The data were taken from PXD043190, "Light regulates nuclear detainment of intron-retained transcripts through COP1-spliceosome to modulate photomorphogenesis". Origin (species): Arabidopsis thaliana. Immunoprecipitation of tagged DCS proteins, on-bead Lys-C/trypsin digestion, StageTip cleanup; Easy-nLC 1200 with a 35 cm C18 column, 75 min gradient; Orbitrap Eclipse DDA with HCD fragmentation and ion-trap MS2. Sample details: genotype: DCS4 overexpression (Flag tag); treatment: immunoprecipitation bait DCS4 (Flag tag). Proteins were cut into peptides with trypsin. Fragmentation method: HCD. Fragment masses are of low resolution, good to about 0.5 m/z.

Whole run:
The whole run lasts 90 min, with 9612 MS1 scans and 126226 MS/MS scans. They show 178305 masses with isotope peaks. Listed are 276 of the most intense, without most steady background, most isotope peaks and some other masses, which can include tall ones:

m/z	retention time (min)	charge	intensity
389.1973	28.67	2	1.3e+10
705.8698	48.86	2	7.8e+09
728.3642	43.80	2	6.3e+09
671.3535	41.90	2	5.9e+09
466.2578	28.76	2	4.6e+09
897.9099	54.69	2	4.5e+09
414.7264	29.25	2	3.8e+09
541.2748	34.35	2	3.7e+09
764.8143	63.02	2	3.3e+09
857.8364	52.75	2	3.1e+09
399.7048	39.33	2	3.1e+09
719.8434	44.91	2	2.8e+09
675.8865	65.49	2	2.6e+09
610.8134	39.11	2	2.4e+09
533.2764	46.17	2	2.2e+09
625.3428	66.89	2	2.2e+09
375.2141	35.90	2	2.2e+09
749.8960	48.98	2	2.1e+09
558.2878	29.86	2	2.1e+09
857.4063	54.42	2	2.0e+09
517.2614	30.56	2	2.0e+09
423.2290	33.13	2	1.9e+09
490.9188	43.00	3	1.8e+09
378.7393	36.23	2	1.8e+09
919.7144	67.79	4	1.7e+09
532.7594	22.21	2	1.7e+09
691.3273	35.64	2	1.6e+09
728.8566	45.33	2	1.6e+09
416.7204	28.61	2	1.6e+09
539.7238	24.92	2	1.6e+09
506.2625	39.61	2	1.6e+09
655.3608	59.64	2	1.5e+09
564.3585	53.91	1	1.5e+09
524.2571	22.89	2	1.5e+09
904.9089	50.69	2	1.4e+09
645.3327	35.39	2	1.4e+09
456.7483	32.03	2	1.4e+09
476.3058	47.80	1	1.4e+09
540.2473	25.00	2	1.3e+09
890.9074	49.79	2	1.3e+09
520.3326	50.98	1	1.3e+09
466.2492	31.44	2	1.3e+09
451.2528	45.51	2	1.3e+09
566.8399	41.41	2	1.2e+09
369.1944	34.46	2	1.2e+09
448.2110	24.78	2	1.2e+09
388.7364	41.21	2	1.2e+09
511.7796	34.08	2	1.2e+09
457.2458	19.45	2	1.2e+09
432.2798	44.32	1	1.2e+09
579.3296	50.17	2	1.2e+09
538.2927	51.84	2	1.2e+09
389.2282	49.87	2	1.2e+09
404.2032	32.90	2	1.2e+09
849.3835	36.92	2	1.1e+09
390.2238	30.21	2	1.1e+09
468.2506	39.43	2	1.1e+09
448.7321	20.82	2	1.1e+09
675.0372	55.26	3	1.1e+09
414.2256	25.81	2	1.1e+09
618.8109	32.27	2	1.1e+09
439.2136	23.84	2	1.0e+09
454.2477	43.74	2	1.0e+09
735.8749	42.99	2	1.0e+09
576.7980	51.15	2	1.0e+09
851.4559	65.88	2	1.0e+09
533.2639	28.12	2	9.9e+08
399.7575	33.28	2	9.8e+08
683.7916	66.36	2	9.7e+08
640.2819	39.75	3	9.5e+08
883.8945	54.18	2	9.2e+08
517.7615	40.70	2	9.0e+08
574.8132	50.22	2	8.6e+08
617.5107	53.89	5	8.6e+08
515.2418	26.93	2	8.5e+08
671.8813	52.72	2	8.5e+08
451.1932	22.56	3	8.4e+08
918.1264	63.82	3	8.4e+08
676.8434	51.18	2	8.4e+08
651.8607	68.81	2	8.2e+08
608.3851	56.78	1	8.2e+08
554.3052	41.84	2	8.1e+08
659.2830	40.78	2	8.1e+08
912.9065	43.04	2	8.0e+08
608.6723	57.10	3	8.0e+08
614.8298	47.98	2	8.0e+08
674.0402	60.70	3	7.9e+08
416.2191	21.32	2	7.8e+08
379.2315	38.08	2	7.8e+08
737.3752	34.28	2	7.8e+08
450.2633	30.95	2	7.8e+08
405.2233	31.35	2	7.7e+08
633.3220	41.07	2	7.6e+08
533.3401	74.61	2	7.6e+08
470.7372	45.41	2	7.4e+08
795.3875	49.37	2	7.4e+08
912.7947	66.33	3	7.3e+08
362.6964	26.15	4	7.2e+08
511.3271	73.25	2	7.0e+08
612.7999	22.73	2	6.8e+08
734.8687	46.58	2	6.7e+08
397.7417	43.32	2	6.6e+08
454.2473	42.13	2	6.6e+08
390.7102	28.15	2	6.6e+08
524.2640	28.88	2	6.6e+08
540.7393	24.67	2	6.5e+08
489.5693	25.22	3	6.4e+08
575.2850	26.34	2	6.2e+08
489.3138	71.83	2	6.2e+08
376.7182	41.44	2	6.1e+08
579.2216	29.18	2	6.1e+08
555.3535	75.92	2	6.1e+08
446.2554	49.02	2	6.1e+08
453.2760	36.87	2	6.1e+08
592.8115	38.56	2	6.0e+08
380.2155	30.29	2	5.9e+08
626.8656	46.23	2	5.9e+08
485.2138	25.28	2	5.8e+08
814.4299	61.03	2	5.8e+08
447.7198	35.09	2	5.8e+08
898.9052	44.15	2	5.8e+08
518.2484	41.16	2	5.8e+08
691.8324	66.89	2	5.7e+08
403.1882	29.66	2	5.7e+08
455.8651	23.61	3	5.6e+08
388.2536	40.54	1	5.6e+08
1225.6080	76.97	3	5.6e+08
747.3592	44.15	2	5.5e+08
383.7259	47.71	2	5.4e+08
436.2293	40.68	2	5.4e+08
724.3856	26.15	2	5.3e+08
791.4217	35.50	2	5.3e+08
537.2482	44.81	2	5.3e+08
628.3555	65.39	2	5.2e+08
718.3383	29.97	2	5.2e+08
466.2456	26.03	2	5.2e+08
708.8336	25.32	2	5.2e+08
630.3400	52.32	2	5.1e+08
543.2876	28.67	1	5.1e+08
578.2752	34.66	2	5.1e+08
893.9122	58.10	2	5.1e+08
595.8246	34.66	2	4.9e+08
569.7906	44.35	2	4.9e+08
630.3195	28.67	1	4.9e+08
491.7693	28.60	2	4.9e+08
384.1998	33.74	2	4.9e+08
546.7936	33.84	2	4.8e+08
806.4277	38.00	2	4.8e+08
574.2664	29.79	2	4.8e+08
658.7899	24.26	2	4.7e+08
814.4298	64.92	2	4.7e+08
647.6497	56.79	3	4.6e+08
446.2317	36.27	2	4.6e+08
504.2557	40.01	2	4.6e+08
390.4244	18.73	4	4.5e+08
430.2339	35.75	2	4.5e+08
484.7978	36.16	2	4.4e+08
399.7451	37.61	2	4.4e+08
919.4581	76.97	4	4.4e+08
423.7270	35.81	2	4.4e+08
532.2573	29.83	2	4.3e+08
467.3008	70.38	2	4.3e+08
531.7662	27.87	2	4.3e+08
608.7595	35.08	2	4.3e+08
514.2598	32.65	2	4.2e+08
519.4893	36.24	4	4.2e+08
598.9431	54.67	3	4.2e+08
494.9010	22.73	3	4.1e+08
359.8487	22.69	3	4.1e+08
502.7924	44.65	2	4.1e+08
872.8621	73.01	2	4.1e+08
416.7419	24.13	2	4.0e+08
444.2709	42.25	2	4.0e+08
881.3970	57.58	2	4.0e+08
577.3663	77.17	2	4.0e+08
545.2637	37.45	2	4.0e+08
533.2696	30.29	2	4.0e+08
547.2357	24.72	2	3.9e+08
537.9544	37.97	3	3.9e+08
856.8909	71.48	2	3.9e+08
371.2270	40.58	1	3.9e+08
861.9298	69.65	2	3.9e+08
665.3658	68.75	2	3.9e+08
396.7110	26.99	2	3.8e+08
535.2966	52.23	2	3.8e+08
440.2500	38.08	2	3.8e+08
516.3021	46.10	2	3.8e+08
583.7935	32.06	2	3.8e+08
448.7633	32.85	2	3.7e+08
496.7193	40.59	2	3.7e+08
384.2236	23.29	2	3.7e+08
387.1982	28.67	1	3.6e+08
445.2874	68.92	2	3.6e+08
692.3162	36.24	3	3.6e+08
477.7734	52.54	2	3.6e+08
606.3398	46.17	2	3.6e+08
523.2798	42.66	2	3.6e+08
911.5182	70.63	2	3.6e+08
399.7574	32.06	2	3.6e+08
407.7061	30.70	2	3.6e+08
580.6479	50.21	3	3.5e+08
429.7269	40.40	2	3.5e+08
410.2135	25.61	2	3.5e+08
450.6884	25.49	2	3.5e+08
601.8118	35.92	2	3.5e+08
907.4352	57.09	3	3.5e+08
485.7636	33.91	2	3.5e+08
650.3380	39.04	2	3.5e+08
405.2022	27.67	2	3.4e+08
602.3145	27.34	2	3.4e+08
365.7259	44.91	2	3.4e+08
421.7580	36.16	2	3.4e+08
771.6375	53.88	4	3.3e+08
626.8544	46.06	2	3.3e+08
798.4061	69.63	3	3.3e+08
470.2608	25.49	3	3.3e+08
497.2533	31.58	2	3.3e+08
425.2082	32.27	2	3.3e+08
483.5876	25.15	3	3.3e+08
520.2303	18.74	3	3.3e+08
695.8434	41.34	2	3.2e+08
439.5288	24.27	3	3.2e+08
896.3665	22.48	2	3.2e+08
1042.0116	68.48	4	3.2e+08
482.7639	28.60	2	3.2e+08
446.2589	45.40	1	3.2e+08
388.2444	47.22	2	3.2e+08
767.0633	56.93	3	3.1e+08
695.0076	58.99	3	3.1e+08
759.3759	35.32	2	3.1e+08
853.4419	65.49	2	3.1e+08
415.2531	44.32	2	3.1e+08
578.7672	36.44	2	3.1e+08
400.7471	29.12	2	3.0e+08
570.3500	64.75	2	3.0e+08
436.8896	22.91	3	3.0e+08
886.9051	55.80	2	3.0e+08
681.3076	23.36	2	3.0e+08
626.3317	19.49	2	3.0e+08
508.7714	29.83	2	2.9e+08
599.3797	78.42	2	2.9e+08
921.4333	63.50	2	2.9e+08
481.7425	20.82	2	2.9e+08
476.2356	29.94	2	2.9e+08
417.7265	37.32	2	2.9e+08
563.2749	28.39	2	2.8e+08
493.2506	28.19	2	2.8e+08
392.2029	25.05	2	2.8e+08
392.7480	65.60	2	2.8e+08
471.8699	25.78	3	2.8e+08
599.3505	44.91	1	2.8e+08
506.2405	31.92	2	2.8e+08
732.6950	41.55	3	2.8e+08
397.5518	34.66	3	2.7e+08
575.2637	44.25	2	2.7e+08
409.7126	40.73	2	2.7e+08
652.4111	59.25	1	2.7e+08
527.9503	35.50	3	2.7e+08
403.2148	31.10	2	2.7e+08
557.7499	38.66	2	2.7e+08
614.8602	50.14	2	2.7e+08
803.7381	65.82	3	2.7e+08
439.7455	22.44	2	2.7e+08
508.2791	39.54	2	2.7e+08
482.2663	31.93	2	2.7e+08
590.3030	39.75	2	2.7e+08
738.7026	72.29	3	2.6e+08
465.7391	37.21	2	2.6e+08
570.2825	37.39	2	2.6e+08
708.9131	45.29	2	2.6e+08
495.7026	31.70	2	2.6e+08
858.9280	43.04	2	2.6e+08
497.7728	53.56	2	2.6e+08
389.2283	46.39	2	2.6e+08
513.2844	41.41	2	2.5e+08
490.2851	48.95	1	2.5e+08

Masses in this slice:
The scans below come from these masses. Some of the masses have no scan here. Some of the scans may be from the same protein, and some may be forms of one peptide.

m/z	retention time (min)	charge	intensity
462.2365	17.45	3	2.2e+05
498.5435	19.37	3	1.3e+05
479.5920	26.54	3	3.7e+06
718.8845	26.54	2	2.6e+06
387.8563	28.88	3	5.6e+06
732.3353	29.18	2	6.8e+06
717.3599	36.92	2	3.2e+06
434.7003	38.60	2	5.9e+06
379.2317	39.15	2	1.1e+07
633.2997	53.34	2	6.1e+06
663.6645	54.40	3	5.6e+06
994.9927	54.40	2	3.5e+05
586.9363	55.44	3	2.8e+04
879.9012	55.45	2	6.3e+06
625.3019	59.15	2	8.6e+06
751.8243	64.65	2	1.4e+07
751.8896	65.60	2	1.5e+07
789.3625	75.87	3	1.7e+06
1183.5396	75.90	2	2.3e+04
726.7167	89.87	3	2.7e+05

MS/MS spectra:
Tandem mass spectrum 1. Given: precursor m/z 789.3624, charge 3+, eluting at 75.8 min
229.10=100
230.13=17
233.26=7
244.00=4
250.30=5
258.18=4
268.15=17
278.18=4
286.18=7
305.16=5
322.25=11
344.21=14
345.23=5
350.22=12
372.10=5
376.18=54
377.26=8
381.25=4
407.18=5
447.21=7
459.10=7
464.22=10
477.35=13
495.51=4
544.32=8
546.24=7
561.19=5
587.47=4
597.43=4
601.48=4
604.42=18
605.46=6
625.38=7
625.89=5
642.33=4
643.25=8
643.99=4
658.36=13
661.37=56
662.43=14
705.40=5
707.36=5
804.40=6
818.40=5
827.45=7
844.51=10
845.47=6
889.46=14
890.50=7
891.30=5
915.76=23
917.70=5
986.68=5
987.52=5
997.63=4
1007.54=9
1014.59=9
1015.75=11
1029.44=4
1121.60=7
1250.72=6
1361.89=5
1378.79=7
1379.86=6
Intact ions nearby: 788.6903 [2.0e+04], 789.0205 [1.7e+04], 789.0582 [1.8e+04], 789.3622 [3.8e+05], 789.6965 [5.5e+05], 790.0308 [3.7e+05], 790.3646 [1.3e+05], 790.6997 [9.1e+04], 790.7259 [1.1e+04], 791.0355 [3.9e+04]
Proposed sequence: WYNPPWYNEQVPSTPYDPL
Reliability: 0.99
Peak labels:
m/z 229.10: y2+
m/z 322.25: a2+
m/z 344.21: y3+
m/z 350.22: b2+
m/z 447.21: b3-NH3+
m/z 464.22: b3+
m/z 544.32: b4-NH3+
m/z 604.42: y5+
m/z 605.46: y5+ M+1
m/z 625.89: b9++
m/z 658.36: b5+
m/z 705.40: y6+
m/z 827.45: b6-NH3+
m/z 844.51: b6+
m/z 845.47: b6+ M+1
m/z 889.46: y8+
m/z 890.50: y8+ M+1
m/z 1007.54: b7+
m/z 1121.60: b8+
m/z 1250.72: b9+
m/z 1378.79: b10+
m/z 1379.86: b10+ M+1

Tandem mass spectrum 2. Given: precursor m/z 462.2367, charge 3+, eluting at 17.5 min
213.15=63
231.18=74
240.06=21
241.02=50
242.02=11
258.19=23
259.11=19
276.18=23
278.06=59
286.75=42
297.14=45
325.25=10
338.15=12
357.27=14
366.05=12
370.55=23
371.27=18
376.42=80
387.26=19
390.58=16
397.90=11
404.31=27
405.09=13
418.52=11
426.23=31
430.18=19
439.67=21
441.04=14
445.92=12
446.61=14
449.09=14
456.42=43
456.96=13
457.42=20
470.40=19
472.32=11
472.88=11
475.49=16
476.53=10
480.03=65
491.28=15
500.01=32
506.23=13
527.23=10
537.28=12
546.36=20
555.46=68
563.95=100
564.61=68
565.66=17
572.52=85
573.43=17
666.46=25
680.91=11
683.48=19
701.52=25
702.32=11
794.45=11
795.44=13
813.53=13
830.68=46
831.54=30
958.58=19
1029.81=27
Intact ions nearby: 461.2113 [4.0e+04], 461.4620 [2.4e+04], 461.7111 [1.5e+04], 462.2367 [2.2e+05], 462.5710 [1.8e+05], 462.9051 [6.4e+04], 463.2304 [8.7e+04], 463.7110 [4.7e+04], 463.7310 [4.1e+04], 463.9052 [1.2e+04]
Proposed sequence: EEPAKEEPAKEK
Reliability: 0.99
Peak labels:
m/z 231.18: a2+
m/z 276.18: y2+
m/z 376.42: y10+++
m/z 404.31: y3+
m/z 475.49: y4+
m/z 480.03: y8++
m/z 491.28: b9++
m/z 555.46: b5+ or b10++
m/z 563.95: y10++
m/z 572.52: y5+
m/z 573.43: y5+ M+1
m/z 701.52: y6+
m/z 702.32: y6+ M+1
m/z 813.53: b7+
m/z 830.68: y7+
m/z 831.54: y7+ M+1
m/z 958.58: y8+
m/z 1029.81: y9+

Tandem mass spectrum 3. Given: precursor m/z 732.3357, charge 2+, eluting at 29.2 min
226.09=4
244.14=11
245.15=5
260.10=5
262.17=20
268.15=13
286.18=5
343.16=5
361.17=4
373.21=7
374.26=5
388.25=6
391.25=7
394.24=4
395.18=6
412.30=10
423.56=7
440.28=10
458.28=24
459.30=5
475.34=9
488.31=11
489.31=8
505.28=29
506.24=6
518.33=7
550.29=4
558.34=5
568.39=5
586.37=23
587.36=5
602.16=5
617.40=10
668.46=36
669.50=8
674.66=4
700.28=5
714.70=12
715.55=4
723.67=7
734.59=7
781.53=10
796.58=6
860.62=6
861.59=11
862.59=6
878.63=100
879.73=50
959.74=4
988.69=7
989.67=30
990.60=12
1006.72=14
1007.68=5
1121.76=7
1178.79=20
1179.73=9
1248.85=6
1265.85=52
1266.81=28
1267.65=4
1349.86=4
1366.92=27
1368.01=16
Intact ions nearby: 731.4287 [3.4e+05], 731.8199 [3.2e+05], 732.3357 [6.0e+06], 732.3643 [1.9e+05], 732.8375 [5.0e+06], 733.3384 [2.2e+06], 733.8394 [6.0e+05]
Proposed sequence: PTSGDQPLYNEDK
Reliability: 0.99
Peak labels:
m/z 262.17: y2+
m/z 268.15: b3-H2O+
m/z 286.18: b3+
m/z 343.16: b4+
m/z 373.21: y3-H2O+
m/z 391.25: y3+
m/z 440.28: b5-H2O+
m/z 458.28: b5+
m/z 459.30: b5+ M+1
m/z 488.31: y4-NH3+
m/z 505.28: y4+
m/z 506.24: y4+ M+1
m/z 558.34: a6+
m/z 568.39: b6-H2O+
m/z 586.37: b6+
m/z 587.36: b6+ M+1
m/z 668.46: y5+
m/z 669.50: y5+ M+1
m/z 723.67: parent-H2O++
m/z 781.53: y6+
m/z 796.58: b8+
m/z 860.62: y7-H2O+
m/z 861.59: y7-NH3+
m/z 862.59: y7-NH3+ M+1
m/z 878.63: y7+
m/z 879.73: y7+ M+1
m/z 959.74: b9+
m/z 988.69: y8-H2O+
m/z 989.67: y8-NH3+
m/z 990.60: y8-NH3+ M+1
m/z 1006.72: y8+
m/z 1007.68: y8+ M+1
m/z 1121.76: y9+
m/z 1178.79: y10+
m/z 1179.73: y10+ M+1
m/z 1248.85: y11-NH3+
m/z 1265.85: y11+
m/z 1266.81: y11+ M+1
m/z 1349.86: y12-NH3+
m/z 1366.92: y12+
m/z 1368.01: y12+ M+1

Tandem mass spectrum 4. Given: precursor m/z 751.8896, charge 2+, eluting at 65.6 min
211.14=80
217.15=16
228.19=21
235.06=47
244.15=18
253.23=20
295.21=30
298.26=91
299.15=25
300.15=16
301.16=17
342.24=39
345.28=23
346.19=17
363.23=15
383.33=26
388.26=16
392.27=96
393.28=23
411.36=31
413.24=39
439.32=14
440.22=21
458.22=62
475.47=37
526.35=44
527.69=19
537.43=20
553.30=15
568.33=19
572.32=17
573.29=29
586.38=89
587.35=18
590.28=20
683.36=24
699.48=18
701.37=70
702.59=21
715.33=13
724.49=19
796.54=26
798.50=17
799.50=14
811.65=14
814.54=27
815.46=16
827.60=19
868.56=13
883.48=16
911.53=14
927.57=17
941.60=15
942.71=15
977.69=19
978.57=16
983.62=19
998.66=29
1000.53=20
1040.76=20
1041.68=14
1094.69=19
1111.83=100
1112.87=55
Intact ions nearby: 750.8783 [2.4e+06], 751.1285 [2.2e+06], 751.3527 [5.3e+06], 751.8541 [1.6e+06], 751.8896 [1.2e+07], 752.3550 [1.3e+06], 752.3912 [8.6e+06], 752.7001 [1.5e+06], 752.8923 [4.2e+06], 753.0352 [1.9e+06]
Proposed sequence: LAIIDPTSGDQPLY
Reliability: 0.99
Peak labels:
m/z 295.21: y2+
m/z 298.26: b3+
m/z 383.33: a4+
m/z 392.27: y3+
m/z 411.36: b4+
m/z 526.35: b5+
m/z 724.49: b7+
m/z 868.56: b9+
m/z 983.62: b10+

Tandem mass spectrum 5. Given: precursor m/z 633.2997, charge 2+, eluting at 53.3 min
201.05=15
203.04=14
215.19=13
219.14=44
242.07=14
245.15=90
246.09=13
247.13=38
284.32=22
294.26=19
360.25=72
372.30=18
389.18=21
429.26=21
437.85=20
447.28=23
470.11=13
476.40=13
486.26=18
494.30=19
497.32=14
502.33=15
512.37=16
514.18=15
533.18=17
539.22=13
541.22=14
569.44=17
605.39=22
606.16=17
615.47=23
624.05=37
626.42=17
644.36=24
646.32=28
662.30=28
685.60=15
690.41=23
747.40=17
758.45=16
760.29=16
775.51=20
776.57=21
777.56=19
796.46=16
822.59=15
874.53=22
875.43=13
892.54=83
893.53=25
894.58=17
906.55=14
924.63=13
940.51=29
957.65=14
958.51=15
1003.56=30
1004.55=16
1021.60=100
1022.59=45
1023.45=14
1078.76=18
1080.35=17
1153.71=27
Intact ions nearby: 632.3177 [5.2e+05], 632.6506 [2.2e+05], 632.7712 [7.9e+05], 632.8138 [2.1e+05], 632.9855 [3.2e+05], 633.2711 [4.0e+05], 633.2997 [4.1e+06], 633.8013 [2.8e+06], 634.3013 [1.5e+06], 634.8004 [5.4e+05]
Proposed sequence: M[Oxidation]VLSGEGSDEIL
Reliability: 0.99
Peak labels:
m/z 219.14: a2+
m/z 245.15: y2+
m/z 247.13: b2+
m/z 360.25: b3+
m/z 429.26: b4-H2O+
m/z 447.28: b4+
m/z 486.26: b5-H2O+
m/z 605.39: a6+
m/z 624.05: parent-H2O++
m/z 690.41: b7+
m/z 892.54: b9+
m/z 893.53: b9+ M+1
m/z 906.55: y9+
m/z 1021.60: b10+
m/z 1022.59: b10+ M+1

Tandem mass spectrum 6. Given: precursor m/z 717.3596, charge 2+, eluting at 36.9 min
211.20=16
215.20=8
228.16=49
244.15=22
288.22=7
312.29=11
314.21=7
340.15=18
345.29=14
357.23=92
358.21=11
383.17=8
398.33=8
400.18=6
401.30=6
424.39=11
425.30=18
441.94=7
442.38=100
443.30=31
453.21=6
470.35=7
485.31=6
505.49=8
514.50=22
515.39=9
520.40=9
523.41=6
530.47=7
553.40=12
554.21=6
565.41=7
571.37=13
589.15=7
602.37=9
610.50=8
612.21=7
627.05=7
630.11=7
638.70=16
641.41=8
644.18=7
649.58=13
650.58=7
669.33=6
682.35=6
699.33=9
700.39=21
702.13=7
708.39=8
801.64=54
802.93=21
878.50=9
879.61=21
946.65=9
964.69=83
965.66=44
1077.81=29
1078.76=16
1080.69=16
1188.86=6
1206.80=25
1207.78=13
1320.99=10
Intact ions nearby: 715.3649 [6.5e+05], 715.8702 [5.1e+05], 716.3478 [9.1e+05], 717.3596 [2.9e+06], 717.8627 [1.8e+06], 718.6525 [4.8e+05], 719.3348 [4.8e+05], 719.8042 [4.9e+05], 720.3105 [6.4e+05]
Proposed sequence: INEIYTEEPPTK
Reliability: 0.99
Peak labels:
m/z 211.20: b2-NH3+
m/z 228.16: b2+
m/z 340.15: b3-NH3+
m/z 345.29: y3+
m/z 357.23: b3+
m/z 358.21: b3+ M+1
m/z 424.39: y4-H2O+
m/z 425.30: y4-NH3+
m/z 442.38: y4+
m/z 443.30: y4+ M+1
m/z 453.21: b4-NH3+
m/z 470.35: b4+
m/z 530.47: y9-H2O++
m/z 553.40: y5-H2O+
m/z 554.21: y5-H2O+ M+1
m/z 571.37: y5+
m/z 682.35: y6-H2O+
m/z 700.39: y6+
m/z 708.39: parent-H2O++
m/z 801.64: y7+
m/z 964.69: y8+
m/z 965.66: y8+ M+1
m/z 1077.81: y9+
m/z 1078.76: y9+ M+1
m/z 1188.86: y10-H2O+
m/z 1206.80: y10+
m/z 1207.78: y10+ M+1

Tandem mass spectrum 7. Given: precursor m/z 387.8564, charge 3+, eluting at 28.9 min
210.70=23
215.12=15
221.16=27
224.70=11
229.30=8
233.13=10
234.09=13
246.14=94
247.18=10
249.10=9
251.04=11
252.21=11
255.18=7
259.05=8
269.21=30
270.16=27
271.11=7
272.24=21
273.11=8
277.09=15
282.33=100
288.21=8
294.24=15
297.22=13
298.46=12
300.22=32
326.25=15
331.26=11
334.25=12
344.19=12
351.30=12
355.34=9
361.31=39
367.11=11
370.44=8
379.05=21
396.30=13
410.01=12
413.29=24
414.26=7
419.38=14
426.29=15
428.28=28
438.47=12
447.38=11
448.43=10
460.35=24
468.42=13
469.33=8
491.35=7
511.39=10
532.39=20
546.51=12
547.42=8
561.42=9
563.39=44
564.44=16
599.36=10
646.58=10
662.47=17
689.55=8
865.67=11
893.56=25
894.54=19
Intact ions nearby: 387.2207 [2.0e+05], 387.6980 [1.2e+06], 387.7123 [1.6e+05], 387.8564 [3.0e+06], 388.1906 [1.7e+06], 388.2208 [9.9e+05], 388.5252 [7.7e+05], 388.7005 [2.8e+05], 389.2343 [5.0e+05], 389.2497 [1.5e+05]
Proposed sequence: HRGPDWSGLH
Reliability: 0.99
Peak labels:
m/z 224.70: b4++
m/z 269.21: y2+
m/z 282.33: b5++
m/z 294.24: b2+
m/z 300.22: y5++
m/z 326.25: y3+
m/z 334.25: b3-NH3+
m/z 351.30: b3+
m/z 413.29: y4+
m/z 414.26: y4+ M+1
m/z 447.38: b8++
m/z 563.39: b5+
m/z 564.44: b5+ M+1
m/z 599.36: y5+
m/z 893.56: b8+

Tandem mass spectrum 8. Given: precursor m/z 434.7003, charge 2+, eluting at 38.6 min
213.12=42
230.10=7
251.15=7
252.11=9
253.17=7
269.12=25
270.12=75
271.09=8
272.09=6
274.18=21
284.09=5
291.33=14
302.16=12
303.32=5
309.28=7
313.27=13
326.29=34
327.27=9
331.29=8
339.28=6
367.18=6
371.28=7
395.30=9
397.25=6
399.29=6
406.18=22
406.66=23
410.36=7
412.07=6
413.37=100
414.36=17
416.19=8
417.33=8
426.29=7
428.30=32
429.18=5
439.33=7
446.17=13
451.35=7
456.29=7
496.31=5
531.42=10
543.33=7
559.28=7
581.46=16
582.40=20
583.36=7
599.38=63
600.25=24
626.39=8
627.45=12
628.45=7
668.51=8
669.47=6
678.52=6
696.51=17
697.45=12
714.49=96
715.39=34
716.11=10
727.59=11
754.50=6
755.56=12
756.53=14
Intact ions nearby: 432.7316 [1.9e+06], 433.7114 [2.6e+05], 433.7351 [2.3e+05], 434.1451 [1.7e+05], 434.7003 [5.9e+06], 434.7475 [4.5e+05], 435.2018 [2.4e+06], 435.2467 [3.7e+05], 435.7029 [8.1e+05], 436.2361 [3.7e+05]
Compared with scan 7, this peptide measures about 293.16 Da lighter. The peaks in common include that scan's y2+, y3+, y4+ and y5+. Moved by the same mass: that scan's b5+ to 270.12 (b3+ here).
Proposed sequence: GPDWSGLH
Reliability: 0.99
Peak labels:
m/z 251.15: y2-H2O+
m/z 252.11: b3-H2O+
m/z 269.12: y2+
m/z 270.12: b3+
m/z 326.29: y3+
m/z 395.30: y4-H2O+
m/z 406.18: y7++
m/z 413.37: y4+
m/z 414.36: y4+ M+1
m/z 456.29: b4+
m/z 543.33: b5+
m/z 581.46: y5-H2O+
m/z 582.40: b6-H2O+
m/z 583.36: b6-H2O+ M+1
m/z 599.38: y5+
m/z 714.49: y6+
m/z 715.39: y6+ M+1

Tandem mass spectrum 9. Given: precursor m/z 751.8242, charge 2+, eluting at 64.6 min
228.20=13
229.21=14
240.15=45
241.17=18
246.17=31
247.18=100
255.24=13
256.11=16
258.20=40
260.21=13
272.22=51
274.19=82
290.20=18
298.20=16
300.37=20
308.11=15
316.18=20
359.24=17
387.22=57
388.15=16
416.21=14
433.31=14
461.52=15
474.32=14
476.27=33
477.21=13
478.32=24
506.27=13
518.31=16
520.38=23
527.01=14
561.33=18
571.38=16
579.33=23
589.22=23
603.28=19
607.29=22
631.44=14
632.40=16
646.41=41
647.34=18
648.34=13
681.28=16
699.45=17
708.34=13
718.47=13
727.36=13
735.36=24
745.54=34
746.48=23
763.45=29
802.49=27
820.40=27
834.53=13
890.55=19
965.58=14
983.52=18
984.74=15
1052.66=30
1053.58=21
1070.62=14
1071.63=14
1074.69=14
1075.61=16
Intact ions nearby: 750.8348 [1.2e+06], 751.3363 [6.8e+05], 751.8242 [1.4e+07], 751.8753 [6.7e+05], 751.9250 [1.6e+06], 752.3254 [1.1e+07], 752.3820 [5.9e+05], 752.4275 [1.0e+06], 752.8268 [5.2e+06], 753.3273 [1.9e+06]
Proposed sequence: EQFSDGVGYSWID
Reliability: 0.99
Peak labels:
m/z 229.21: y2-H2O+
m/z 240.15: b2-H2O+
m/z 247.18: y2+
m/z 258.20: b2+
m/z 387.22: b3-H2O+
m/z 433.31: y3+
m/z 474.32: b4-H2O+
m/z 520.38: y4+
m/z 579.33: a5+
m/z 589.22: b5-H2O+
m/z 607.29: b5+
m/z 763.45: b7+
m/z 802.49: b8-H2O+
m/z 820.40: b8+
m/z 983.52: b9+
m/z 1070.62: b10+

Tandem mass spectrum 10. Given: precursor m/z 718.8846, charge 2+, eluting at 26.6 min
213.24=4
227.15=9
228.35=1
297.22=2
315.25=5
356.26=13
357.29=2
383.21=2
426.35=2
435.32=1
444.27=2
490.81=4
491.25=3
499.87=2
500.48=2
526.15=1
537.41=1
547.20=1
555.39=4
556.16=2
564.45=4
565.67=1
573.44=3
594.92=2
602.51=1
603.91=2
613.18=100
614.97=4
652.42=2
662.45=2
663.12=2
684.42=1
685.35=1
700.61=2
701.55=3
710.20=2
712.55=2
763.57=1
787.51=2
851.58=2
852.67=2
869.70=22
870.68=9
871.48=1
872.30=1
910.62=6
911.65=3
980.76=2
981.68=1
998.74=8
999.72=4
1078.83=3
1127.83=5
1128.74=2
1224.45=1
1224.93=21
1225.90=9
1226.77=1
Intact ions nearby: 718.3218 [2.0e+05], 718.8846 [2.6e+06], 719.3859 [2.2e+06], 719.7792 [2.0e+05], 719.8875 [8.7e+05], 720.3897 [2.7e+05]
Proposed sequence: IVPEEPAKEEPAK
Reliability: 0.99
Peak labels:
m/z 213.24: b2+
m/z 315.25: y3+
m/z 499.87: y9++
m/z 564.45: y10++
m/z 573.44: y5+
m/z 613.18: y11++
m/z 662.45: y12++
m/z 701.55: y6+
m/z 869.70: y8+
m/z 870.68: y8+ M+1
m/z 980.76: y9-H2O+
m/z 998.74: y9+
m/z 999.72: y9+ M+1
m/z 1127.83: y10+
m/z 1128.74: y10+ M+1
m/z 1224.93: y11+
m/z 1225.90: y11+ M+1

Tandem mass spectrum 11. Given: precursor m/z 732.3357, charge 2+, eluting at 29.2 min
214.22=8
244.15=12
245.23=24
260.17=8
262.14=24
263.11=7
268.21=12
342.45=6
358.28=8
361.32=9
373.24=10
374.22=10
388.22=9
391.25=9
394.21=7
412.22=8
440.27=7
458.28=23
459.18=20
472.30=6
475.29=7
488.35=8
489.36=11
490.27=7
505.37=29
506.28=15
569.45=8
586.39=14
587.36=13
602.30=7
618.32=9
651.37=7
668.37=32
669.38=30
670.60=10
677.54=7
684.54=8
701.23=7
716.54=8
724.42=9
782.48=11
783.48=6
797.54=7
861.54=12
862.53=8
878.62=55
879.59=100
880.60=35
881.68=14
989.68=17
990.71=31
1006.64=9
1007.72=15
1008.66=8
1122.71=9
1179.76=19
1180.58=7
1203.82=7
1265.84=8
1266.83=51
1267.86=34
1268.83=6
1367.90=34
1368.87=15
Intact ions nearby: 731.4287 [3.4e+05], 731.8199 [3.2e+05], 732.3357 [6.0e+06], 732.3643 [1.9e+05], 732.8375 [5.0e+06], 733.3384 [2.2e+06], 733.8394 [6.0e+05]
The same precursor as scan 3 and at about the same time. Shared peaks include scan 3's b5+, b6+, y2+, y3+, y4+, y5+, y7+ and y8+.
Proposed sequence: PTSGDQPLYNEDK
Reliability: 0.99
Peak labels:
m/z 244.15: y2-H2O+
m/z 245.23: y2-NH3+
m/z 262.14: y2+
m/z 268.21: b3-H2O+
m/z 373.24: y3-H2O+
m/z 374.22: y3-NH3+
m/z 391.25: y3+
m/z 440.27: b5-H2O+
m/z 458.28: b5+
m/z 488.35: y4-NH3+
m/z 505.37: y4+
m/z 586.39: b6+
m/z 651.37: y5-NH3+
m/z 668.37: y5+
m/z 861.54: y7-NH3+
m/z 862.53: y7-NH3+ M+1
m/z 878.62: y7+
m/z 1006.64: y8+

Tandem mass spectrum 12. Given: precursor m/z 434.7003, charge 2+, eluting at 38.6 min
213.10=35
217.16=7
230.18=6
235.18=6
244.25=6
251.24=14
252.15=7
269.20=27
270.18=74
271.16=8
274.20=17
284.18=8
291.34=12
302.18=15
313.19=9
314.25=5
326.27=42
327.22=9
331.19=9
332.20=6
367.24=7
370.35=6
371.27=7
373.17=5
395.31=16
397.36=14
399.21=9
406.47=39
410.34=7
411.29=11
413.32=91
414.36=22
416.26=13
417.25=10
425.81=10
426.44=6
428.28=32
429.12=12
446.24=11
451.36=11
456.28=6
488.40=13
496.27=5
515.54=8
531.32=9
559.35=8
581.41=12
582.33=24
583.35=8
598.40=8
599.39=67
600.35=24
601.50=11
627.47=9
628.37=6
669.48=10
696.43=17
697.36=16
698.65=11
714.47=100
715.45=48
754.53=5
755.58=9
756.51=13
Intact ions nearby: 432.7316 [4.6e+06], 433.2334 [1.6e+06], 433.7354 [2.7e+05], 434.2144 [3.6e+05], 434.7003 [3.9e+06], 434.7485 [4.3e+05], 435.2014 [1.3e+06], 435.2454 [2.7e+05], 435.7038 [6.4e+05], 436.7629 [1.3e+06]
The same precursor as scan 8 and at about the same time. Recurring here: that scan's b3+, b4+, y2+, y3+, y4+, y5+, y6+ and y7++.
Proposed sequence: GPDWSGLH
Reliability: 0.99
Peak labels:
m/z 251.24: y2-H2O+
m/z 269.20: y2+
m/z 270.18: b3+
m/z 326.27: y3+
m/z 395.31: y4-H2O+
m/z 406.47: y7++
m/z 413.32: y4+
m/z 414.36: y4+ M+1
m/z 425.81: parent-H2O++
m/z 456.28: b4+
m/z 581.41: y5-H2O+
m/z 582.33: b6-H2O+
m/z 583.35: b6-H2O+ M+1
m/z 599.39: y5+
m/z 714.47: y6+
m/z 715.45: y6+ M+1

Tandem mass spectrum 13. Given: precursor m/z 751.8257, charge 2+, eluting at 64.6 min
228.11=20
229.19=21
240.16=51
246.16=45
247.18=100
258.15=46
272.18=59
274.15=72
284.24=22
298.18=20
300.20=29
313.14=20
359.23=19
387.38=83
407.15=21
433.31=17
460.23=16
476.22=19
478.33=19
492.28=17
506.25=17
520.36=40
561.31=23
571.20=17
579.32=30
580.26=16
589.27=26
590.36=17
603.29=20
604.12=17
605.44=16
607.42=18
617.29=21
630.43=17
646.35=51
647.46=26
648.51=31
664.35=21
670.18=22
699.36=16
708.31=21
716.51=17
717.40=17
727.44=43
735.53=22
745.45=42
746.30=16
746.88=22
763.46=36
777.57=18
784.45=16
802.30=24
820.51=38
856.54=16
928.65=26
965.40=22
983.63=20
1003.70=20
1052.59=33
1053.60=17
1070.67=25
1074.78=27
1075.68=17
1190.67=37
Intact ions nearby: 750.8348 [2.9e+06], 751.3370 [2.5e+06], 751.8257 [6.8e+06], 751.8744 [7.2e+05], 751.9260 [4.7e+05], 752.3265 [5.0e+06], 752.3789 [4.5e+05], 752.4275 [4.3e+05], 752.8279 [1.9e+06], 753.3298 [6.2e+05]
The same precursor as scan 9 and at about the same time. Recurring here: scan 9's b5+, b7+, b8+, b9+, b10+, y2+, y3+ and y4+.
Proposed sequence: EQFSDGVGYSWID
Reliability: 0.99
Peak labels:
m/z 229.19: y2-H2O+
m/z 240.16: b2-H2O+
m/z 247.18: y2+
m/z 258.15: b2+
m/z 387.38: b3-H2O+
m/z 433.31: y3+
m/z 492.28: b4+
m/z 520.36: y4+
m/z 579.32: a5+
m/z 589.27: b5-H2O+
m/z 607.42: b5+
m/z 646.35: b6-H2O+
m/z 647.46: b6-H2O+ M+1
m/z 664.35: b6+
m/z 745.45: b7-H2O+
m/z 746.30: b7-H2O+ M+1
m/z 763.46: b7+
m/z 802.30: b8-H2O+
m/z 820.51: b8+
m/z 965.40: b9-H2O+
m/z 983.63: b9+
m/z 1052.59: b10-H2O+
m/z 1053.60: b10-H2O+ M+1
m/z 1070.67: b10+

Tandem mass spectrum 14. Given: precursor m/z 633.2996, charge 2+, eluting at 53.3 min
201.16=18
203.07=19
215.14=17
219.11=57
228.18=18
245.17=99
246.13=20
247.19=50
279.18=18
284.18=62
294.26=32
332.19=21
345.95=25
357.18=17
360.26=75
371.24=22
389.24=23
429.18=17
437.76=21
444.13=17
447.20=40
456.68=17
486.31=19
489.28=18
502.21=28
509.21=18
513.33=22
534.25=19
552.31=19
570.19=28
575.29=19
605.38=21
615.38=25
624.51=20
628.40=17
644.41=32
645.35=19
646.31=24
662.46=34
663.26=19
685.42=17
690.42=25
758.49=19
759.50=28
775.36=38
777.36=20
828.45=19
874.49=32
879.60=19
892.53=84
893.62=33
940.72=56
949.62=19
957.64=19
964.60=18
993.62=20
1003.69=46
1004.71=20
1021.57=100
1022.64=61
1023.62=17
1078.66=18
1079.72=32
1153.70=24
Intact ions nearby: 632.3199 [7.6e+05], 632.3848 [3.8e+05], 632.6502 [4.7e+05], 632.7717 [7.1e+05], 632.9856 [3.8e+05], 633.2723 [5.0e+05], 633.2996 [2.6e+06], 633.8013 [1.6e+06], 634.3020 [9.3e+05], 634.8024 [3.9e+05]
The same precursor as scan 5 and at about the same time. The peaks in common include scan 5's b2+, b3+, b4+, b7+, b9+, b10+ and y2+.
Proposed sequence: M[Oxidation]VLSGEGSDEIL
Reliability: 0.99
Peak labels:
m/z 219.11: a2+
m/z 245.17: y2+
m/z 247.19: b2+
m/z 332.19: a3+
m/z 360.26: b3+
m/z 429.18: b4-H2O+
m/z 447.20: b4+
m/z 486.31: b5-H2O+
m/z 489.28: y4+
m/z 615.38: b6-H2O+ or y6-H2O+
m/z 624.51: parent-H2O++
m/z 690.42: b7+
m/z 759.50: b8-H2O+
m/z 777.36: b8+
m/z 874.49: b9-H2O+
m/z 892.53: b9+
m/z 893.62: b9+ M+1
m/z 1021.57: b10+
m/z 1022.64: b10+ M+1

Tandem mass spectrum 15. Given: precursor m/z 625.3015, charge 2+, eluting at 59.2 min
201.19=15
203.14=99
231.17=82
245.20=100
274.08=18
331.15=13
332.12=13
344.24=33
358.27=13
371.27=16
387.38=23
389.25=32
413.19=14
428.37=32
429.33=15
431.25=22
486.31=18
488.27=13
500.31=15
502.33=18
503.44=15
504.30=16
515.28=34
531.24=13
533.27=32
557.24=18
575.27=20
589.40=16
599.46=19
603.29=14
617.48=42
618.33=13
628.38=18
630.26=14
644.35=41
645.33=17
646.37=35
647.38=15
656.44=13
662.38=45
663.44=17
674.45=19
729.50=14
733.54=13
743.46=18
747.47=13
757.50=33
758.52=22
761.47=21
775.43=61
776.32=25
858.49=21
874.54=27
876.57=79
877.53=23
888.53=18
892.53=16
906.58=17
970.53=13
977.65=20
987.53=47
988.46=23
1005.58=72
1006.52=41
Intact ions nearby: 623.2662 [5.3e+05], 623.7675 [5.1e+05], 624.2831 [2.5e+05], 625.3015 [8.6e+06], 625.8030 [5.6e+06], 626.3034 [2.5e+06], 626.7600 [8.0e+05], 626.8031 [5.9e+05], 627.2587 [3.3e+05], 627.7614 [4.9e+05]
Relative to scan 14, the neutral mass is about 16.00 Da lighter. The peaks in common include scan 14's y2+. Shifted by that mass: scan 14's b2+ to 231.17, b3+ to 344.24, b4+ to 431.25, b7+ to 674.45, b8+ to 761.47.
Proposed sequence: MVLSGEGSDEIL
Reliability: 0.99
Peak labels:
m/z 203.14: a2+
m/z 231.17: b2+
m/z 245.20: y2+
m/z 344.24: b3+
m/z 413.19: b4-H2O+
m/z 431.25: b4+
m/z 488.27: b5+
m/z 589.40: a6+
m/z 656.44: b7-H2O+
m/z 674.45: b7+
m/z 743.46: b8-H2O+
m/z 761.47: b8+
m/z 858.49: b9-H2O+
m/z 876.57: b9+
m/z 877.53: b9+ M+1
m/z 906.58: y9+
m/z 1005.58: b10+
m/z 1006.52: b10+ M+1

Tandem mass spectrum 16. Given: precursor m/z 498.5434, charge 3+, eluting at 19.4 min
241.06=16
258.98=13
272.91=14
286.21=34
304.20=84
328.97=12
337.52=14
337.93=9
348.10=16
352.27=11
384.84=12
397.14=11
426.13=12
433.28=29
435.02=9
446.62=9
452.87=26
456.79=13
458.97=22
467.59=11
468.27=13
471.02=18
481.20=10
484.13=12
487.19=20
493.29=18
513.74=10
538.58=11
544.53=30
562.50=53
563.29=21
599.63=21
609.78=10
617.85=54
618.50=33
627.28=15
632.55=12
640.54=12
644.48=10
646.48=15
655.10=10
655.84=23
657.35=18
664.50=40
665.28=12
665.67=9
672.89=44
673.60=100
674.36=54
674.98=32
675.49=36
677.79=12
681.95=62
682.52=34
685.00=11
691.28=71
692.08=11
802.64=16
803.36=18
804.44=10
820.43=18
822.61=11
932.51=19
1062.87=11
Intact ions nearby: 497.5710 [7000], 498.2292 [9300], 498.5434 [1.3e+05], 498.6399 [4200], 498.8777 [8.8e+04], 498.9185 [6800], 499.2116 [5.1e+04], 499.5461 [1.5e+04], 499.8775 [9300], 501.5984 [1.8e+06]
Proposed sequence: MQREEEEEEER
Reliability: 0.99
Peak labels:
m/z 286.21: y2-H2O+
m/z 304.20: y2+
m/z 337.93: b5++
m/z 433.28: y3+
m/z 562.50: y4+
m/z 617.85: y9++
m/z 681.95: y10++
m/z 691.28: y5+
m/z 803.36: b6+
m/z 804.44: b6+ M+1
m/z 820.43: y6+
m/z 932.51: b7+

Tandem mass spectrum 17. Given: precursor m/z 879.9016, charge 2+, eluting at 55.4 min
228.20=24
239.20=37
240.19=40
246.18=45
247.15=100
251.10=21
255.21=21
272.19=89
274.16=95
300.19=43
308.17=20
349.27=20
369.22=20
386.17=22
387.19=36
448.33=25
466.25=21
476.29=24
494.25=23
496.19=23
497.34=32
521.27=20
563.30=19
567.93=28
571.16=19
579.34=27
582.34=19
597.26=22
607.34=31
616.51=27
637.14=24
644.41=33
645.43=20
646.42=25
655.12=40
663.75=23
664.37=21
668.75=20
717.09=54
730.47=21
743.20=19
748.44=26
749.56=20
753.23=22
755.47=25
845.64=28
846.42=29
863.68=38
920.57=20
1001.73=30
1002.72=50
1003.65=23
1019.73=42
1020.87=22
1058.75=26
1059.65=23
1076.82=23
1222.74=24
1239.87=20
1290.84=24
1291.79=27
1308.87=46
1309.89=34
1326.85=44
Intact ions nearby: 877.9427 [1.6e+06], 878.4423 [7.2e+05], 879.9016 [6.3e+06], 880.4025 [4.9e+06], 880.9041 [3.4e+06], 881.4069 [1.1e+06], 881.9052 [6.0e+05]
Against scan 13, the neutral mass is about 256.15 Da heavier. Shared peaks include scan 13's y2+. Shifted by that mass: scan 13's b4+ to 748.44 (b6+ here), b5+ to 863.68 (b7+ here), b6+ to 920.57 (b8+ here), b7+ to 1019.73 (b9+ here), b8+ to 1076.82 (b10+ here).
Proposed sequence: QKEQFSDGVGYSWID
Reliability: 0.99
Peak labels:
m/z 247.15: y2+
m/z 369.22: b3-NH3+
m/z 386.17: b3+
m/z 644.41: b5-NH3+
m/z 730.47: b6-H2O+
m/z 748.44: b6+
m/z 845.64: b7-H2O+
m/z 846.42: b7-NH3+
m/z 863.68: b7+
m/z 920.57: b8+
m/z 1001.73: b9-H2O+
m/z 1019.73: b9+
m/z 1020.87: b9+ M+1
m/z 1058.75: b10-H2O+
m/z 1076.82: b10+
m/z 1222.74: b11-NH3+
m/z 1239.87: b11+
m/z 1308.87: b12-H2O+
m/z 1309.89: b12-H2O+ M+1
m/z 1326.85: b12+

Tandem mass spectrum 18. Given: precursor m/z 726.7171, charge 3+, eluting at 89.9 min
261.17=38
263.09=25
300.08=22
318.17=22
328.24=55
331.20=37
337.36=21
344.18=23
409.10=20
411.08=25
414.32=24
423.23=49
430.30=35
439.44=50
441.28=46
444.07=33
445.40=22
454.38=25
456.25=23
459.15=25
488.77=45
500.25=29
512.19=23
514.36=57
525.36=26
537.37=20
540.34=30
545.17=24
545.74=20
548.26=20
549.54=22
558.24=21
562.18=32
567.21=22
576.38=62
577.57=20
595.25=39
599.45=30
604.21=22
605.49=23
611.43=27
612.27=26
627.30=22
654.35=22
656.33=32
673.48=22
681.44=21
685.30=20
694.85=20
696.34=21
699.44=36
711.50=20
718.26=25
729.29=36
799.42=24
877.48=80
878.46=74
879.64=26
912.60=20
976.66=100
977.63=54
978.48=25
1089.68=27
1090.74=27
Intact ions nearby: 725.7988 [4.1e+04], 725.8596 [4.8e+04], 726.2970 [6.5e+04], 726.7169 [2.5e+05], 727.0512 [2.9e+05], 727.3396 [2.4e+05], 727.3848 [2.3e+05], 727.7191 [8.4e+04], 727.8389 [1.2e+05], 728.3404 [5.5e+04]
Proposed sequence: unidentified

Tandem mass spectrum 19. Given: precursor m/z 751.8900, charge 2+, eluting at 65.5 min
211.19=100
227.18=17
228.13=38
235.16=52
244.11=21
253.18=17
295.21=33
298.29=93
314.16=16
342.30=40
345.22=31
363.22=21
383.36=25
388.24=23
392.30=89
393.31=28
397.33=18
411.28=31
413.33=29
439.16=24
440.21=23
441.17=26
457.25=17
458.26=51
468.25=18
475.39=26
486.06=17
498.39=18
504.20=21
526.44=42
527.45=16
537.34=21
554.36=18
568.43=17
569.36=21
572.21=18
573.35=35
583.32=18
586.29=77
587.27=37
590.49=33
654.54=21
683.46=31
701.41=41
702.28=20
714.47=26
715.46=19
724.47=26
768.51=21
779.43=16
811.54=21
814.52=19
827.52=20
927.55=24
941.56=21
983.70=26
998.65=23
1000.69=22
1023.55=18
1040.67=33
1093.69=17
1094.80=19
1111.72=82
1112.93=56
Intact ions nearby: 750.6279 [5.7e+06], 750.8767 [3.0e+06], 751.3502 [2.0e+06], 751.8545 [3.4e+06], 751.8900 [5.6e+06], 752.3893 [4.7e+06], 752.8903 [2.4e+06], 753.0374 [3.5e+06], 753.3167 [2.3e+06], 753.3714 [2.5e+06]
The same precursor as scan 4 and at about the same time. Recurring here: scan 4's b3+, b4+, b5+, b7+, b10+, y2+ and y3+.
Proposed sequence: LAIIDPTSGDQPLY
Reliability: 0.99
Peak labels:
m/z 295.21: y2+
m/z 298.29: b3+
m/z 383.36: a4+
m/z 392.30: y3+
m/z 411.28: b4+
m/z 498.39: a5+
m/z 526.44: b5+
m/z 527.45: b5+ M+1
m/z 724.47: b7+
m/z 779.43: y7+
m/z 811.54: b8+
m/z 983.70: b10+
m/z 1093.69: b11-H2O+
m/z 1111.72: b11+

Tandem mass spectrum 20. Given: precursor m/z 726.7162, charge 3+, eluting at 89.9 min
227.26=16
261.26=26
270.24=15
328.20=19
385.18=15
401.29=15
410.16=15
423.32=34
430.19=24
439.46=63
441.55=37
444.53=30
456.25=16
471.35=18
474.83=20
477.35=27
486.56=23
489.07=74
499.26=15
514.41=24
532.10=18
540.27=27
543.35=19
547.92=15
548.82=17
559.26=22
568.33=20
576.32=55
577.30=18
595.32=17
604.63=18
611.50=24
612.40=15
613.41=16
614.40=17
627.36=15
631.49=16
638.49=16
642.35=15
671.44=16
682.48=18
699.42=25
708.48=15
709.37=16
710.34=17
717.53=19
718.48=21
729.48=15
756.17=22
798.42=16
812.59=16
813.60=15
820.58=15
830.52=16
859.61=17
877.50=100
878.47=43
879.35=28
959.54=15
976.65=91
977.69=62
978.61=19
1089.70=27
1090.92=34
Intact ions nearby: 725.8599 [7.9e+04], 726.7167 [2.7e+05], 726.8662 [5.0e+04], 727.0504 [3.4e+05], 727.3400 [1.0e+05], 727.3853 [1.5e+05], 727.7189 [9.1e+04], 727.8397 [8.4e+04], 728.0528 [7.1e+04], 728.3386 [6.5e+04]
Proposed sequence: no peptide assigned

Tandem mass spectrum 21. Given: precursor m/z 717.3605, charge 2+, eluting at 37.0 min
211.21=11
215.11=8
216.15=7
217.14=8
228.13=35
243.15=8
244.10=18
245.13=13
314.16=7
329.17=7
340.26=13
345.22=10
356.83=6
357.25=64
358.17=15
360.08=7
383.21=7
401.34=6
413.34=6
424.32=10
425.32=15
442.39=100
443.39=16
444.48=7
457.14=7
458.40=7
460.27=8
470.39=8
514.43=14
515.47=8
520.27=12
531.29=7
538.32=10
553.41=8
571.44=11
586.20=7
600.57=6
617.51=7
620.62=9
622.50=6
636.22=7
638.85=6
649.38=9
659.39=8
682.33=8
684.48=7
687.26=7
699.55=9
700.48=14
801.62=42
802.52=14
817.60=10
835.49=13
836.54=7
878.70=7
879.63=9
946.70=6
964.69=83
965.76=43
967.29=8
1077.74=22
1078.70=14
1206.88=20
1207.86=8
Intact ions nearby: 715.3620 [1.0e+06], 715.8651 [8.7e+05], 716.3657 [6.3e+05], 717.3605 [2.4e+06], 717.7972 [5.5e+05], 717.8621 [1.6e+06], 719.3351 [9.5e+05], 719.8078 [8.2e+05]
The same precursor as scan 6 and at about the same time. Recurring here: that scan's y3+, y4+, y5+, y6+, y7+, y8+, y9+ and y10+.
Proposed sequence: INEIYTEEPPTK
Reliability: 0.99
Peak labels:
m/z 211.21: b2-NH3+
m/z 228.13: b2+
m/z 329.17: a3+
m/z 340.26: b3-NH3+
m/z 345.22: y3+
m/z 357.25: b3+
m/z 358.17: b3+ M+1
m/z 401.34: y7++
m/z 424.32: y4-H2O+
m/z 425.32: y4-NH3+
m/z 442.39: y4+
m/z 443.39: y4+ M+1
m/z 470.39: b4+
m/z 553.41: y5-H2O+
m/z 571.44: y5+
m/z 700.48: y6+
m/z 801.62: y7+
m/z 802.52: y7+ M+1
m/z 835.49: a7+
m/z 946.70: y8-H2O+
m/z 964.69: y8+
m/z 965.76: y8+ M+1
m/z 1077.74: y9+
m/z 1078.70: y9+ M+1
m/z 1206.88: y10+
m/z 1207.86: y10+ M+1

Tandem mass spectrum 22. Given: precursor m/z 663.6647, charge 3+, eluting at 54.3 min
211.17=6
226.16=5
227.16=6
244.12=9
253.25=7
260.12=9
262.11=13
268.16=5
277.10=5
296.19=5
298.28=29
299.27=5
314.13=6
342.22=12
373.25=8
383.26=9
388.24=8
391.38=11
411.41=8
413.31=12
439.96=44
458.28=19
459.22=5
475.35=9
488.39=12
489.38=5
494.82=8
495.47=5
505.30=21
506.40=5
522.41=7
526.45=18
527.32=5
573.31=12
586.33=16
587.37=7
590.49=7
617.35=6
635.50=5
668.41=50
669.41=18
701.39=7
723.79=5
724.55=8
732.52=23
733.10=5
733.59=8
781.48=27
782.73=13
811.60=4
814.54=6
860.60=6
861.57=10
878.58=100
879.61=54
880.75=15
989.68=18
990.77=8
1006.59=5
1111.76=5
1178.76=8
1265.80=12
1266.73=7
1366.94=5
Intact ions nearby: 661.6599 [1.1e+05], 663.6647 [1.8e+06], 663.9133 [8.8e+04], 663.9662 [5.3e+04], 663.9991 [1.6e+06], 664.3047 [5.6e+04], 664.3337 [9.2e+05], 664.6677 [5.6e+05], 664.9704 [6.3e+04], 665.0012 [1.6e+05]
Relative to scan 19, this peptide measures about 486.21 Da heavier. Recurring here: scan 19's b3+, b4+, b5+, b7+, b8+ and b11+. Shifted by that mass: that scan's y2+ to 781.48 (y6+ here), y3+ to 878.58 (y7+ here), y7+ to 1265.80 (y11+ here).
Proposed sequence: LAIIDPTSGDQPLYNEDK
Reliability: 0.99
Peak labels:
m/z 253.25: y4++
m/z 262.11: y2+
m/z 298.28: b3+
m/z 373.25: y3-H2O+
m/z 391.38: y3+
m/z 411.41: b4+
m/z 439.96: y7++
m/z 488.39: y4-NH3+
m/z 489.38: y4-NH3+ M+1
m/z 505.30: y4+
m/z 506.40: y4+ M+1
m/z 526.45: b5+
m/z 527.32: b5+ M+1
m/z 668.41: y5+
m/z 669.41: y5+ M+1
m/z 724.55: b7+
m/z 732.52: y13++
m/z 781.48: y6+
m/z 811.60: b8+
m/z 860.60: y7-H2O+
m/z 861.57: y7-NH3+
m/z 878.58: y7+
m/z 879.61: y7+ M+1
m/z 1006.59: y8+
m/z 1111.76: b11+
m/z 1178.76: y10+
m/z 1265.80: y11+
m/z 1266.73: y11+ M+1

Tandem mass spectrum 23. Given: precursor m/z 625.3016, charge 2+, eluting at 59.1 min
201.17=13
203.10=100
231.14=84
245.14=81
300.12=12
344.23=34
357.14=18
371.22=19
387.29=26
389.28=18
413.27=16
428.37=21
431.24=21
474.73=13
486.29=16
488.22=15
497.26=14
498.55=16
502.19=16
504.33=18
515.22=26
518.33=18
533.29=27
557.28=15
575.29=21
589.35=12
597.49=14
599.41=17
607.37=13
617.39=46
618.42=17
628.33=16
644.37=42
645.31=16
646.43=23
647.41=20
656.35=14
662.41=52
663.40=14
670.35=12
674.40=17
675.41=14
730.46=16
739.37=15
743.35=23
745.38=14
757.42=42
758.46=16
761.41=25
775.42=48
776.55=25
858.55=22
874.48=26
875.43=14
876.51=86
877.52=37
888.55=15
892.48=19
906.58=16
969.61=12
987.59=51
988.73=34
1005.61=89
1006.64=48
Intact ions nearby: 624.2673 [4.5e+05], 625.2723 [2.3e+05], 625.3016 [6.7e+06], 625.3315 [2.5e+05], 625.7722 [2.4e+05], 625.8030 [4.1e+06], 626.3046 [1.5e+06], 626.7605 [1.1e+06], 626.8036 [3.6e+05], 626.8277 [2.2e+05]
Same precursor as scan 15 and at about the same time. Recurring here: scan 15's b4+, b5+, b7+, b8+, b9+, b10+, y2+ and y9+.
Proposed sequence: MVLSGEGSDEIL
Reliability: 0.99
Peak labels:
m/z 203.10: a2+
m/z 231.14: b2+
m/z 245.14: y2+
m/z 344.23: b3+
m/z 413.27: b4-H2O+
m/z 431.24: b4+
m/z 488.22: b5+
m/z 599.41: b6-H2O+
m/z 617.39: b6+
m/z 618.42: b6+ M+1
m/z 646.43: a7+
m/z 656.35: b7-H2O+
m/z 674.40: b7+
m/z 743.35: b8-H2O+
m/z 761.41: b8+
m/z 876.51: b9+
m/z 877.52: b9+ M+1
m/z 906.58: y9+
m/z 1005.61: b10+
m/z 1006.64: b10+ M+1

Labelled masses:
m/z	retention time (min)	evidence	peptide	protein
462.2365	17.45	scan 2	EEPAKEEPAKEK	Uncharacterized protein (A0A178W8C5)
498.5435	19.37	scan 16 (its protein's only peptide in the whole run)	MQREEEEEEER	PAC (rests on one peptide)
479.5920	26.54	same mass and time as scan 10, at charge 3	IVPEEPAKEEPAK	Uncharacterized protein (A0A178W8C5)
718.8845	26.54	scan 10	IVPEEPAKEEPAK	Uncharacterized protein (A0A178W8C5)
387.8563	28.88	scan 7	HRGPDWSGLH	ASN2 (or a close relative)
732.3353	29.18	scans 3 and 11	PTSGDQPLYNEDK	ASN2 (or a close relative)
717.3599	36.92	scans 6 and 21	INEIYTEEPPTK	Uncharacterized protein (A0A178W8C5)
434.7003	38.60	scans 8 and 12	GPDWSGLH	ASN2 (or a close relative)
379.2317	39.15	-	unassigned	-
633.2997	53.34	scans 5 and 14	M[Oxidation]VLSGEGSDEIL	ASN2
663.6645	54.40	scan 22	LAIIDPTSGDQPLYNEDK	ASN2
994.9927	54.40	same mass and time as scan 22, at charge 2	LAIIDPTSGDQPLYNEDK	ASN2
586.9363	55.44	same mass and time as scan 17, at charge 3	QKEQFSDGVGYSWID	ASN2 (or a close relative)
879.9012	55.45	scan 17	QKEQFSDGVGYSWID	ASN2 (or a close relative)
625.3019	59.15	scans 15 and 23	MVLSGEGSDEIL	ASN2
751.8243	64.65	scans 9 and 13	EQFSDGVGYSWID	ASN2 (or a close relative)
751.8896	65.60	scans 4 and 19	LAIIDPTSGDQPLY	ASN2
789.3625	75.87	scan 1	WYNPPWYNEQVPSTPYDPL	ASN2
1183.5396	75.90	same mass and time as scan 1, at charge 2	WYNPPWYNEQVPSTPYDPL	ASN2
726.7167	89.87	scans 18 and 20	unassigned	-

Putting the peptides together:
- Scans 1, 3, 4, 5, 7, 8, 9, 11, 12, 13, 14, 15, 17, 19, 22 and 23: 9 peptides of Asparagine synthetase [glutamine-hydrolyzing] 2 (ASN2, Q9LV77). These scans cover residues 30-39, 51-68, 190-208, 338-349 and 449-463 of its 578 residues. 5 of the peptides could also come from a close relative.
- Scans 2, 6, 10 and 21: 3 peptides of Uncharacterized protein (AXX17_At1g09210, A0A178W8C5). These scans cover residues 107-118 and 137-156 of its 179 residues.